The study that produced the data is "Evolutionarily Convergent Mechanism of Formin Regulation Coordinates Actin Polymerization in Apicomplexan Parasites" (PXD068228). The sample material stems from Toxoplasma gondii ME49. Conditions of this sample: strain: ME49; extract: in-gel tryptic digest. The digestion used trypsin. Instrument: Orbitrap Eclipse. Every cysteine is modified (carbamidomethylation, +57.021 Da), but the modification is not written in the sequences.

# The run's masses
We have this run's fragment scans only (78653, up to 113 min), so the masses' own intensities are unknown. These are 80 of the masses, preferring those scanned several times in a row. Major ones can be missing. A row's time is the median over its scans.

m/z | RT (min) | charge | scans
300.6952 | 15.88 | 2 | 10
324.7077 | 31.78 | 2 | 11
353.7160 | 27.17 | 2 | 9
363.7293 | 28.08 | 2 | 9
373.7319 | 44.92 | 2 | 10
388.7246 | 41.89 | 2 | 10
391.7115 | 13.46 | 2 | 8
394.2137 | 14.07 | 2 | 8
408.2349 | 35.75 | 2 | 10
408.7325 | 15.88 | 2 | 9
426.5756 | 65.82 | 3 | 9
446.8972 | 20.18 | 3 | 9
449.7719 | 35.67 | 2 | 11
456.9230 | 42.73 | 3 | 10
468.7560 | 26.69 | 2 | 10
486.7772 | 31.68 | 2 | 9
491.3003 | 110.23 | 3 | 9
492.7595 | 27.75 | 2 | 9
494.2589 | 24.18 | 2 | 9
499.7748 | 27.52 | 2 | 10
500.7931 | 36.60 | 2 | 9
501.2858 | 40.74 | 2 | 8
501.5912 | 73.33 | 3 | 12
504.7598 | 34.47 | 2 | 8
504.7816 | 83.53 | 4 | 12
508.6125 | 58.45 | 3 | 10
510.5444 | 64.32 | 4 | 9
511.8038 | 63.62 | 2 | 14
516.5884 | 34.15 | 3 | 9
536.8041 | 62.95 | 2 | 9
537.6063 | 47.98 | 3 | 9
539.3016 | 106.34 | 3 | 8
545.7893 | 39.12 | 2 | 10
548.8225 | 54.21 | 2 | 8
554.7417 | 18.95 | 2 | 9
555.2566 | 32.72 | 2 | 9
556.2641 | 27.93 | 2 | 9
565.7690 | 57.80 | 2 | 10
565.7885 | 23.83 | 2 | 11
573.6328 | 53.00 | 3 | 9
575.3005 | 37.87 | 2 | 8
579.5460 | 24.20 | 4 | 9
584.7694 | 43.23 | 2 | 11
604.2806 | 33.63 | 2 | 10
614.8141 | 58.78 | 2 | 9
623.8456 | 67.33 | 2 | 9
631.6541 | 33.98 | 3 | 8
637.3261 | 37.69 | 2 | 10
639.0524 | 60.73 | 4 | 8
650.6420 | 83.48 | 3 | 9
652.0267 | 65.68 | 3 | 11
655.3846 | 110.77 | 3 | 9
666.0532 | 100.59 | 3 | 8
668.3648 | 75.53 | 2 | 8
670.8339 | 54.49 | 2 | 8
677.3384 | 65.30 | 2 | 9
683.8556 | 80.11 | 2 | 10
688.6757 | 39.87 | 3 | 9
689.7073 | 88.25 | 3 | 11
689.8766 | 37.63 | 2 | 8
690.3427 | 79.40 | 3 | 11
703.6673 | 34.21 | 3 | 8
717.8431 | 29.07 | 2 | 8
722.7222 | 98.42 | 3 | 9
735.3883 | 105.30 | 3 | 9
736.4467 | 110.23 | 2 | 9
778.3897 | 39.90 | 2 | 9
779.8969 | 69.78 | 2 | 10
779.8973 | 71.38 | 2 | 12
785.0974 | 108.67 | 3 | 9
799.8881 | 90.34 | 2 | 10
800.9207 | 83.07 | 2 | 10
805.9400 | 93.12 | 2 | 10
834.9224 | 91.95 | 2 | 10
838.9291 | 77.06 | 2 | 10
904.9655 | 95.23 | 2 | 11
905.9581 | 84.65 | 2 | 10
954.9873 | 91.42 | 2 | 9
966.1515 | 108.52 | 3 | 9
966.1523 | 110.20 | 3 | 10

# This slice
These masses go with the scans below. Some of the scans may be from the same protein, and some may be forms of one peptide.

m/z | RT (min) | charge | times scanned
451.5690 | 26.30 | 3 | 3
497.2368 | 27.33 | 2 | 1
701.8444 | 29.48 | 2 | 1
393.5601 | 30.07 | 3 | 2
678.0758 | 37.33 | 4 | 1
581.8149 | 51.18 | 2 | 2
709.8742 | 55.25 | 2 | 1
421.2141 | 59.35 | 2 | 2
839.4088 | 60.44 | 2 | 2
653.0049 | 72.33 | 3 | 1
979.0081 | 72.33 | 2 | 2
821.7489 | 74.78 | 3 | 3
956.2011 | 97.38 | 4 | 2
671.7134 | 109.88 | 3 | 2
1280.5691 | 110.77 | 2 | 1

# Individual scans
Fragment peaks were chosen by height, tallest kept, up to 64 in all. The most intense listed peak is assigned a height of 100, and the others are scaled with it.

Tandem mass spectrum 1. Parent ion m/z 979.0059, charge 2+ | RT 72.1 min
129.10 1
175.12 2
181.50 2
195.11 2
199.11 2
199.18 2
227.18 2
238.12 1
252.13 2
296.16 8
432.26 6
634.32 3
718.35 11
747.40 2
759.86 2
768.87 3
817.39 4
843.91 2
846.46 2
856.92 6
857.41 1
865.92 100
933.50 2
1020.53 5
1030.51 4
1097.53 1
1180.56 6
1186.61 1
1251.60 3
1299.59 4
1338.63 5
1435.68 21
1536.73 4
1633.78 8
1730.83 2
Rank 1: LLPPTPSACSSVISDSVAR [confident]
Source protein: Uncharacterized protein (TGME49_207370, S8GKV7)
Annotation:
y17++: 865.92
y14: 1435.68
y14++: 718.35
y16: 1633.78
internal PPT: 296.16
y4: 432.26
y17-H2O++: 856.92
y11: 1180.56
y13: 1338.63
y10: 1020.53
y16++: 817.39
y15: 1536.73
y12: 1251.60
y6: 634.32
y15++: 768.87
y7: 747.40
internal PP: 195.11
y9: 933.50
y8: 846.46
y15-H2O++: 759.86
y1: 175.12
internal PT: 199.11
y17: 1730.83
b2: 227.18
a2: 199.18
y17-NH3++: 857.41

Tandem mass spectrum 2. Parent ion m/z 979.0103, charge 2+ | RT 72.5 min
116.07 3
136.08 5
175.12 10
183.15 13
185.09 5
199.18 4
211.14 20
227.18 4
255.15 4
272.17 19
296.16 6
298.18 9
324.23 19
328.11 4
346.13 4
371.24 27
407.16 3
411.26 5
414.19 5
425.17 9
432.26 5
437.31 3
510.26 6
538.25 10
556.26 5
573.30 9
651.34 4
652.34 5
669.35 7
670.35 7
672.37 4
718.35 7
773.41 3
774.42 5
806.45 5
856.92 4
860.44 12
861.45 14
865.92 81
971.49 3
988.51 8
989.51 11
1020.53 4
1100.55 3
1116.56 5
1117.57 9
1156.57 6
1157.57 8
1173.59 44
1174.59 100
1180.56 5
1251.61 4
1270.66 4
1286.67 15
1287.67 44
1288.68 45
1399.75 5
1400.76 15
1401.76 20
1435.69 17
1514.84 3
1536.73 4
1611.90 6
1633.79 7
Same precursor as scan 1 and at about the same time. The peaks in common include scan 1's y10, y11, y12, y14, y14++, y15, y16 and y17++.
Rank 1: LLPPTPSACSSVISDSVAR [confident]
Source protein: Uncharacterized protein (TGME49_207370, S8GKV7)
Annotation:
y17++: 865.92
b3: 324.23
y14: 1435.69
y1: 175.12
y16: 1633.79
y14++: 718.35
internal PPT: 296.16
y4: 432.26
y11: 1180.56
a2: 199.18
y12: 1251.61
y17-H2O++: 856.92
b2: 227.18
y10: 1020.53
y15: 1536.73

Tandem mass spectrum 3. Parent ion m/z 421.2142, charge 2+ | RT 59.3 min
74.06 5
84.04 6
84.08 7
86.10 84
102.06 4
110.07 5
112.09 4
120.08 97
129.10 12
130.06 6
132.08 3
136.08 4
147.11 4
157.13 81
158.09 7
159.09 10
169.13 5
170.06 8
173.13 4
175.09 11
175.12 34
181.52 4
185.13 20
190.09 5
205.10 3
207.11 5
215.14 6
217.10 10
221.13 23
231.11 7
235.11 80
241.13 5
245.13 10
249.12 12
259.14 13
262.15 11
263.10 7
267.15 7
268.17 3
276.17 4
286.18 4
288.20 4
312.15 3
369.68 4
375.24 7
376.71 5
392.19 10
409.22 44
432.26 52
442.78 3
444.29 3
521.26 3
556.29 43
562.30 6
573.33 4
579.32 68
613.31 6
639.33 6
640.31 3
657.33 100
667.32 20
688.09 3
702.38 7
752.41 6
Rank 1: DFFGVTR [confident]
Source protein: Uncharacterized protein (TGME49_207370, S8GKV7)
Annotation:
Imm-F: 120.08
a2: 235.11
y5: 579.32
y4: 432.26
y1: 175.12
y2-NH3: 259.14
y1-NH3: 158.09
y3: 375.24
b2: 263.10
y5-NH3: 562.30
Imm-T: 74.06
Imm-R-NH3: 112.09
y2: 276.17
Probable second peptide in the scan: ALTFFSR, 2+, precursor 421.23. Ions: b2 185.13, y2 262.15, b3 286.18, y3 409.22, y4 556.29, y5 657.33

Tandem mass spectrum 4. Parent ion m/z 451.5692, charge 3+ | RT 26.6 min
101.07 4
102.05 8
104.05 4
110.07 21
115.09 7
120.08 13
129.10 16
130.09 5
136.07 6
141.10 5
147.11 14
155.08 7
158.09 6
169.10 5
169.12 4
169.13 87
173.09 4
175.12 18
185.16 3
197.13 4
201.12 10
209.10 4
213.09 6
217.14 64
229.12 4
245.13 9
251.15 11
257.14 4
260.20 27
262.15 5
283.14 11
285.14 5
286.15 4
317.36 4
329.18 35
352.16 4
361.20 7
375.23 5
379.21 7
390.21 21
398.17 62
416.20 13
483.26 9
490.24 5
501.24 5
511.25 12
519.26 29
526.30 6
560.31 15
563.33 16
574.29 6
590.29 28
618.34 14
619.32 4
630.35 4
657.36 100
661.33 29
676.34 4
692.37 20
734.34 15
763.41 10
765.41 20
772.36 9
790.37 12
Rank 1: HLQALEAAESQR [confident]
Source protein: Uncharacterized protein (TGME49_207370, S8GKV7)
Annotation:
y4: 519.26
y6: 661.33
y5: 590.29
Imm-H: 110.07
y3: 390.21
b6: 692.37
y1: 175.12
b5: 563.33
y7: 790.37
b2: 251.15
b7: 763.41
y7-H2O: 772.36
Imm-E: 102.05
b3-H2O: 361.20
b3: 379.21
y1-NH3: 158.09
y4-H2O: 501.24
Imm-Q: 101.07

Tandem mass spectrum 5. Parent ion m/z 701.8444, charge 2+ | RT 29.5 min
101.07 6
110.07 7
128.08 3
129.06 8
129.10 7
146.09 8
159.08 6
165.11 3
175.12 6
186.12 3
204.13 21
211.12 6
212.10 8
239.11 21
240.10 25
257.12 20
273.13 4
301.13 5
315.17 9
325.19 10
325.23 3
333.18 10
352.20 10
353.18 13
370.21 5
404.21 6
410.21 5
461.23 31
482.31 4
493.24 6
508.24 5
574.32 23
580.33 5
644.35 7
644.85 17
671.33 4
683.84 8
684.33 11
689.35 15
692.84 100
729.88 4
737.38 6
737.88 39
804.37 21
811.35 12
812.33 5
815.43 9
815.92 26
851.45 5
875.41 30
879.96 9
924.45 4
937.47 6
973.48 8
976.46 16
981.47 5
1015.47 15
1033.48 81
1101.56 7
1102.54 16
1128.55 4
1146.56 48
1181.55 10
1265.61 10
Rank 1: QQIGTADDIGAEGK [confident]
Source protein: Uncharacterized protein (TGME49_207370, S8GKV7)
Annotation:
prec-H2O++: 692.84
y11: 1033.48
y12: 1146.56
y5: 461.23
y9: 875.41
b2-NH3: 240.10
y6: 574.32
y2: 204.13
y8: 804.37
b2-H2O: 239.11
b2: 257.12
y10: 976.46
y7: 689.35
y11-H2O: 1015.47
b3-NH3: 353.18
b8-H2O: 811.35
b12-H2O: 1181.55
y3: 333.18
b3-H2O: 352.20
y3-H2O: 315.17
internal GA: 129.06
y1-H2O: 129.10
internal GT: 159.08
a1: 101.07
y4: 404.21
y11-H2O++: 508.24
b8-NH3: 812.33
b3: 370.21
b10-H2O: 981.47
y12-H2O: 1128.55
y7-H2O: 671.33
y2-H2O: 186.12

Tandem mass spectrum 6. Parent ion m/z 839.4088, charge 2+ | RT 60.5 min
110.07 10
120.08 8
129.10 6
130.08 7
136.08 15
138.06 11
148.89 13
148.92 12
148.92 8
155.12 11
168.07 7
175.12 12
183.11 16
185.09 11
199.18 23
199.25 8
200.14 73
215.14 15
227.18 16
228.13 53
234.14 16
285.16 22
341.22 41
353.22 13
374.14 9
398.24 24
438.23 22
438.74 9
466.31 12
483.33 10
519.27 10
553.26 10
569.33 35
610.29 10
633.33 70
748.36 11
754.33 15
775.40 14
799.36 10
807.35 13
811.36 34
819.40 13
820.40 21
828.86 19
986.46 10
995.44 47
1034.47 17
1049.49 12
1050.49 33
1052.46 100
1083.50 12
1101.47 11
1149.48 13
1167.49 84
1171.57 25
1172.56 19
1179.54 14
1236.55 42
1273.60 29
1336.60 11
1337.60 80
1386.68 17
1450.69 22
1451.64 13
Rank 1: LLNGLDGPSGGSGDGFSK [confident]
Source protein: Uncharacterized protein (TGME49_207370, S8GKV7)
Annotation:
y12: 1052.46
y13: 1167.49
y15: 1337.60
internal LN-CO: 200.14
internal LN: 228.13
y11: 995.44
b3: 341.22
y9: 811.36
b4: 398.24
a2: 199.18
y4: 438.23
internal LNG: 285.16
y12-H2O: 1034.47
y2: 234.14
b2: 227.18
y8: 754.33
y16: 1451.64
y13-H2O: 1149.48
internal PS: 185.09
y6: 610.29
y5: 553.26
Imm-F: 120.08
y1-NH3: 130.08
y1-H2O: 129.10

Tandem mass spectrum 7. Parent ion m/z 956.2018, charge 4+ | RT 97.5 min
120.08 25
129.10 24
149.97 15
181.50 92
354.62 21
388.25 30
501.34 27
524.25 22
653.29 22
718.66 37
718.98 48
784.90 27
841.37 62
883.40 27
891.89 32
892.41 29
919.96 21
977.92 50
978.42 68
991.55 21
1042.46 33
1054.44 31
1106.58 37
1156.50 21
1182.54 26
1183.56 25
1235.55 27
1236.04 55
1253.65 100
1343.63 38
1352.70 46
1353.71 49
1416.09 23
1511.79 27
Rank 1: HSEAVEGNETKPTDGETGDQASASAVFDDFDLLLQK [fairly confident]
Source protein: Uncharacterized protein (TGME49_207370, S8GKV7)
Annotation:
y10: 1253.65
b19++ isotope: 978.42
b16++: 841.37
b25++ isotope: 1236.04
b19++: 977.92
y11 isotope: 1353.71
y11: 1352.70
y9: 1106.58
b21+++: 718.66
b17++: 891.89
b10: 1054.44
y3: 388.25
b25++: 1235.55
y4: 501.34
b11: 1182.54
Imm-F: 120.08
y1-H2O: 129.10
b28++: 1416.09
b6: 653.29
b5: 524.25
b23++: 1156.50
y8: 991.55

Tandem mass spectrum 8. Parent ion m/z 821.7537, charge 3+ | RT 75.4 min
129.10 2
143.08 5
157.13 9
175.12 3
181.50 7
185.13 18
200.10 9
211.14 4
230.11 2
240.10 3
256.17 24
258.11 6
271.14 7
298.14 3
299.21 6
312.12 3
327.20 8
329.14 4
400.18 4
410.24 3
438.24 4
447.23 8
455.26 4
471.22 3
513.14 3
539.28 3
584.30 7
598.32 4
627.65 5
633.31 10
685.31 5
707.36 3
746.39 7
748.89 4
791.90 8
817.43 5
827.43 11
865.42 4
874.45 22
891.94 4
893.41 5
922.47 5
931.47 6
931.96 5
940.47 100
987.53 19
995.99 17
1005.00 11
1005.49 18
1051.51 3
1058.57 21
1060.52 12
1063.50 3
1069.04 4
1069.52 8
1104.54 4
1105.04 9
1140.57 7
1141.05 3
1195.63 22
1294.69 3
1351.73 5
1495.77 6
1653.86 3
Rank 1: LAAAQEPEASGSGVHALGALWGGASR [confident]
Source protein: Uncharacterized protein (TGME49_207370, S8GKV7)
Annotation:
y20++: 940.47
b3: 256.17
y9: 874.45
y12: 1195.63
y11: 1058.57
y10: 987.53
b2: 185.13
y21++ isotope: 1005.49
y21-H2O++: 995.99
y22-NH3++: 1060.52
y21++: 1005.00
y18++: 827.43
y6: 633.31
internal AQ: 200.10
a2: 157.13
y23++ isotope: 1105.04
y5: 447.23
y17++: 791.90
b4: 327.20
internal AAQ: 271.14
b6: 584.30
y7: 746.39
internal QE: 258.11
a4: 299.21
y16: 1495.77
y20-H2O++: 931.47
y20-NH3++: 931.96
y14: 1351.73
y8: 817.43
internal AA: 143.08
y23++: 1104.54
y22++: 1069.04
internal AQE: 329.14
y12++: 598.32
internal AAQE: 400.18
b5: 455.26
y19++: 891.94
b5-NH3: 438.24
y13: 1294.69
internal PEA: 298.14
y18: 1653.86
y1: 175.12
internal QE-H2O: 240.10
internal QE-CO: 230.11

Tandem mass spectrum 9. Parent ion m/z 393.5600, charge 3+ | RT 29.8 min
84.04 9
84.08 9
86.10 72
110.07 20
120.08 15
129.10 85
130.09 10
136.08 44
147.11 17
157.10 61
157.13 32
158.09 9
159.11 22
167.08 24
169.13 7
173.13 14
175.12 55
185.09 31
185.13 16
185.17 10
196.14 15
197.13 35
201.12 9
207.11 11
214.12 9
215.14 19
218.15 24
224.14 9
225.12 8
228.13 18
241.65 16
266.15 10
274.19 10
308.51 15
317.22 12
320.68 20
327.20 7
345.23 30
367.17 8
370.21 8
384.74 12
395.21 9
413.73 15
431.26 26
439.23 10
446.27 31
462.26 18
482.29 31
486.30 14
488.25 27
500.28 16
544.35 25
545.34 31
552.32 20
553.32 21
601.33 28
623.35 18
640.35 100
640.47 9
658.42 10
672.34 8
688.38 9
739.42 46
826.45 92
Rank 1: GVVPSVSAHAVR [confident]
Source protein: Uncharacterized protein (TGME49_207370, S8GKV7)
Annotation:
y6: 640.35
y8: 826.45
a2: 129.10
b2: 157.10
y1: 175.12
y7: 739.42
internal VP: 197.13
internal PS: 185.09
y4: 482.29
y3: 345.23
internal PS-H2O: 167.08
y5: 553.32
Imm-H: 110.07
y6++: 320.68
y11-H2O++: 552.32
y9++: 462.26
y4++: 241.65
y8++: 413.73
y9+++: 308.51
y2: 274.19
y1-NH3: 158.09
internal VSAH: 395.21
y7++: 370.21
internal SAHA: 367.17
internal VP-CO: 169.13

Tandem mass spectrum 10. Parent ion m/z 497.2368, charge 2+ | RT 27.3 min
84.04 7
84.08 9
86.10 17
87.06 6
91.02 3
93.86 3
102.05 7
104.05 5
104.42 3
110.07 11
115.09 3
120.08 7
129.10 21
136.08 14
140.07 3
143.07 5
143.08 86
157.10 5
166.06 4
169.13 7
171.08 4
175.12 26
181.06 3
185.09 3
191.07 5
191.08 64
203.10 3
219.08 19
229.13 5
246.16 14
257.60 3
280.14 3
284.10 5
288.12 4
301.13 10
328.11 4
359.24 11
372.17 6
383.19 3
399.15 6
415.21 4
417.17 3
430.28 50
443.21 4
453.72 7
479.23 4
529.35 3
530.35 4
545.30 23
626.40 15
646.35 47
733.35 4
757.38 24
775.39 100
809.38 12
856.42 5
Rank 1: SMETDALAR [confident]
Source protein: Uncharacterized protein (TGME49_207370, S8GKV7)
Annotation:
y7: 775.39
a2: 191.08
y4: 430.28
y6: 646.35
y1: 175.12
y7-H2O: 757.38
y5: 545.30
b2: 219.08
Imm-L/I: 86.10
y2: 246.16
y3: 359.24
Imm-E-H2O: 84.04
Imm-E: 102.05
y8++: 453.72
y2-NH3: 229.13
Imm-M: 104.05
internal TDA: 288.12

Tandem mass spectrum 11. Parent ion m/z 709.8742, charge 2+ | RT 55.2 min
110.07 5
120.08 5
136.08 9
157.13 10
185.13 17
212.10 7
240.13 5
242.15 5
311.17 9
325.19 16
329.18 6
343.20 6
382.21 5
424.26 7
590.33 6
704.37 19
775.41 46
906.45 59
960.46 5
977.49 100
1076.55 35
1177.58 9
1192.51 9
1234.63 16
Rank 1: LAGTVAMANSLAGSR [confident]
Source protein: Uncharacterized protein (TGME49_207370, S8GKV7)
Annotation:
y10: 977.49
y9: 906.45
y8: 775.41
y11: 1076.55
y7: 704.37
b2: 185.13
b4-H2O: 325.19
y13: 1234.63
a2: 157.13
b5-H2O: 424.26
y6: 590.33
b4: 343.20
internal AGTV: 329.18
b3: 242.15
y10-NH3: 960.46

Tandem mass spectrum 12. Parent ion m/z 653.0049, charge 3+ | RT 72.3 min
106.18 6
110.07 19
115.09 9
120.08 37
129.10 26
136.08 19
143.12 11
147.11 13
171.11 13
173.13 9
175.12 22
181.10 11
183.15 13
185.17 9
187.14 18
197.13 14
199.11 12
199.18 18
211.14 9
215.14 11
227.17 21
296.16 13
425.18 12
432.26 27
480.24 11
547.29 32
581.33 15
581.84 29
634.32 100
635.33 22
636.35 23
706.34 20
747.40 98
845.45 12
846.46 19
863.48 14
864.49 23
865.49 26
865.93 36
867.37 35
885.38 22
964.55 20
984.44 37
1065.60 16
Same neutral mass as scan 1, in a different charge state and at about the same time. Recurring here: scan 1's b2, y1, y4, y6, y7 and y17++.
Rank 1: LLPPTPSACSSVISDSVAR [fairly confident]
Source protein: Uncharacterized protein (TGME49_207370, S8GKV7)
Annotation:
y6: 634.32
y7: 747.40
y17++: 865.93
y5: 547.29
y4: 432.26
y1: 175.12
b2: 227.17
a2: 199.18
internal PPT: 296.16
internal PPTPS: 480.24

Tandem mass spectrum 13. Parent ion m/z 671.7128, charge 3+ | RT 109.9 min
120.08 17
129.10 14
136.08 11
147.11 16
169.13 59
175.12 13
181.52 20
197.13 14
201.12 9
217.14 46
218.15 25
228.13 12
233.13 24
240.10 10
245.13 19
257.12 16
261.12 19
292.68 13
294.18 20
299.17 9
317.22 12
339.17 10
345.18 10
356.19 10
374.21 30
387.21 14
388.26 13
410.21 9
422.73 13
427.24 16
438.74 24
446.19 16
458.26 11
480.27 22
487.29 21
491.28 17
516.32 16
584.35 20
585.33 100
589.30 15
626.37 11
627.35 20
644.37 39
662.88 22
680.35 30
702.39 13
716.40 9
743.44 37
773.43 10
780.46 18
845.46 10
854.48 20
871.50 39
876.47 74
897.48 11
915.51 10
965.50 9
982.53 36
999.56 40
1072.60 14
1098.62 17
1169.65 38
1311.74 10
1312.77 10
Rank 1: LMSTGVIAAAVQQVQQAVAK [confident]
Source protein: Uncharacterized protein (TGME49_207370, S8GKV7)
Annotation:
y11++: 585.33
y18-NH3++: 876.47
a2: 217.14
y9: 999.56
y6: 644.37
y8: 871.50
y11: 1169.65
y7: 743.44
y9-NH3: 982.53
y2: 218.15
y6-NH3: 627.35
y8-NH3: 854.48
b2: 245.13
y10: 1098.62
y5: 516.32
y1: 147.11
internal QQ: 257.12
b6: 589.30
y1-H2O: 129.10
b7: 702.39
y4: 388.26
y3: 317.22
internal VQ: 228.13
b10-H2O: 897.48
b10: 915.51
internal STGV: 345.18
y13: 1311.74
b8: 773.43
internal VQQ: 356.19
internal AVQ: 299.17
y2-NH3: 201.12

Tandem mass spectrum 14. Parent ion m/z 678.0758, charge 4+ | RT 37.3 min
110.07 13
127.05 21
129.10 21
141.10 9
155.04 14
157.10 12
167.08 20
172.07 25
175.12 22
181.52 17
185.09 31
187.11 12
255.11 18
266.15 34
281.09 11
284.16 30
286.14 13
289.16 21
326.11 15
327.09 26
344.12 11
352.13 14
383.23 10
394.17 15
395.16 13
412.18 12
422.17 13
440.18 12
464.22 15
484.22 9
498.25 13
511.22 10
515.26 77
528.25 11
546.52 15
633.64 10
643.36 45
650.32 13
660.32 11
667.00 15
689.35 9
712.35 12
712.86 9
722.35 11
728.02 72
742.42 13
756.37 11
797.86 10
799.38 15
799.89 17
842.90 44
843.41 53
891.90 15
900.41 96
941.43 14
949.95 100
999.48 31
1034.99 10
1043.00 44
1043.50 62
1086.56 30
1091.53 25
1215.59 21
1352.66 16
Rank 1: GNGDLAPSVVDSSSAHENETVKPENR [confident]
Source protein: Uncharacterized protein (TGME49_207370, S8GKV7)
Annotation:
y17++: 949.95
y16++: 900.41
y4: 515.26
y20+++: 728.02
y19++ isotope: 1043.50
y15++ isotope: 843.41
y5: 643.36
y19++: 1043.00
y15++: 842.90
internal PSV-H2O: 266.15
internal PS: 185.09
y18++: 999.48
y9: 1086.56
internal PSV: 284.16
b4-NH3: 327.09
y20++: 1091.53
b2: 172.07
y1: 175.12
y10: 1215.59
y2: 289.16
internal PS-H2O: 167.08
y14++ isotope: 799.89
y11: 1352.66
b4-H2O: 326.11
y14++: 799.38
y16-NH3++: 891.90
b2-NH3: 155.04
y17-NH3++: 941.43
internal GDL: 286.14
Imm-H: 110.07
y6: 742.42
internal PSVVD: 498.25
b5-NH3: 440.18
internal PS-CO: 157.10
internal SV: 187.11
y12++: 712.35
b4: 344.12
b6: 528.25
internal PSVV: 383.23
y17+++: 633.64
b6-NH3: 511.22

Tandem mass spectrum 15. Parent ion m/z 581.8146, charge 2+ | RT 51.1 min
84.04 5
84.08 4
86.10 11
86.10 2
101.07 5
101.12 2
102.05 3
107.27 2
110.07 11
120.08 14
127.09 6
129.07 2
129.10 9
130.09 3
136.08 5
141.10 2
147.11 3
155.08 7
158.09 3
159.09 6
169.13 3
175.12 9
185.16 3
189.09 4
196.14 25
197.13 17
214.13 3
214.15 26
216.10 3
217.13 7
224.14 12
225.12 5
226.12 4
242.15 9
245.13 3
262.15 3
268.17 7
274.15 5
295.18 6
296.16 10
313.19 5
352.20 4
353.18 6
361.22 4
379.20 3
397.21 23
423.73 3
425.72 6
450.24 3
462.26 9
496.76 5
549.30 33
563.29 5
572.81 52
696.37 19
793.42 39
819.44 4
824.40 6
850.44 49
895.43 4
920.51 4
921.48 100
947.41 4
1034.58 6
Rank 1: QLAGPFSTVSR [confident]
Source protein: Uncharacterized protein (TGME49_207370, S8GKV7)
Annotation:
y9: 921.48
prec-H2O++: 572.81
y8: 850.44
y7: 793.42
y5: 549.30
a2: 214.15
y7++: 397.21
y6: 696.37
Imm-F: 120.08
b2-H2O: 224.14
Imm-L/I: 86.10
b3-NH3: 296.16
b2: 242.15
y4: 462.26
y1: 175.12
internal GP: 155.08
y8++: 425.72
b4-NH3: 353.18
b3-H2O: 295.18
internal GP-CO: 127.09
a1: 101.07
b2-NH3: 225.12
b3: 313.19
Imm-Q-NH3: 84.04
b4-H2O: 352.20
y3: 361.22
internal ST: 189.09
internal AGP: 226.12
y2-NH3: 245.13
y2: 262.15
y1-NH3: 158.09
internal AG: 129.07

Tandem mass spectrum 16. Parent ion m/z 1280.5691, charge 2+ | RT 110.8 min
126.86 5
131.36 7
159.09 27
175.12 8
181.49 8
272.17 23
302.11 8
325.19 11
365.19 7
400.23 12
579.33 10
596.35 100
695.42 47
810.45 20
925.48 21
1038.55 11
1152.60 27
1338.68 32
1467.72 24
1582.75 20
Rank 1: GFWDEDDLDEWNIDDVPVQPR [confident]
Source protein: Uncharacterized protein (TGME49_207370, S8GKV7)
Annotation:
y5: 596.35
y6: 695.42
y11: 1338.68
y10: 1152.60
Imm-W: 159.09
y12: 1467.72
y2: 272.17
y8: 925.48
y7: 810.45
y13: 1582.75
y3: 400.23
y9: 1038.55
internal PVQ: 325.19
y5-NH3: 579.33
y1: 175.12
internal WD: 302.11

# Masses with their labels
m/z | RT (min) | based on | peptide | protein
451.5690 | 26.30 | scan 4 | HLQALEAAESQR | Uncharacterized protein (S8GKV7)
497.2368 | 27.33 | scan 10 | SMETDALAR | Uncharacterized protein (S8GKV7)
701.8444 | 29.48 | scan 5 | QQIGTADDIGAEGK | Uncharacterized protein (S8GKV7)
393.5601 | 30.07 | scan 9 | GVVPSVSAHAVR | Uncharacterized protein (S8GKV7)
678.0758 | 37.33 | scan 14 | GNGDLAPSVVDSSSAHENETVKPENR | Uncharacterized protein (S8GKV7)
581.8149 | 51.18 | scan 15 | QLAGPFSTVSR | Uncharacterized protein (S8GKV7)
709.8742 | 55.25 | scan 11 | LAGTVAMANSLAGSR | Uncharacterized protein (S8GKV7)
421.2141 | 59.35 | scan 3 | DFFGVTR | Uncharacterized protein (S8GKV7)
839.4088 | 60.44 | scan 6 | LLNGLDGPSGGSGDGFSK | Uncharacterized protein (S8GKV7)
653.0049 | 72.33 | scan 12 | LLPPTPSACSSVISDSVAR | Uncharacterized protein (S8GKV7)
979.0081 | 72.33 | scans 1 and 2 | LLPPTPSACSSVISDSVAR | Uncharacterized protein (S8GKV7)
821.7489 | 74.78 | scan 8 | LAAAQEPEASGSGVHALGALWGGASR | Uncharacterized protein (S8GKV7)
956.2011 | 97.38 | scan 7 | HSEAVEGNETKPTDGETGDQASASAVFDDFDLLLQK | Uncharacterized protein (S8GKV7)
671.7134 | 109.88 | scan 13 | LMSTGVIAAAVQQVQQAVAK | Uncharacterized protein (S8GKV7)
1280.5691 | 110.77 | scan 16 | GFWDEDDLDEWNIDDVPVQPR | Uncharacterized protein (S8GKV7)

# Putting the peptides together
- Scans 1, 2, 3, 4, 5, 6, 7, 8, 9, 10, 11, 12, 13, 14, 15 and 16: 14 peptides of Uncharacterized protein (TGME49_207370, S8GKV7). These scans cover residues 472-545, 600-618, 625-653, 674-688, 837-862, 939-949, 963-981, 1061-1078 and 1224-1258 of its 1373 residues.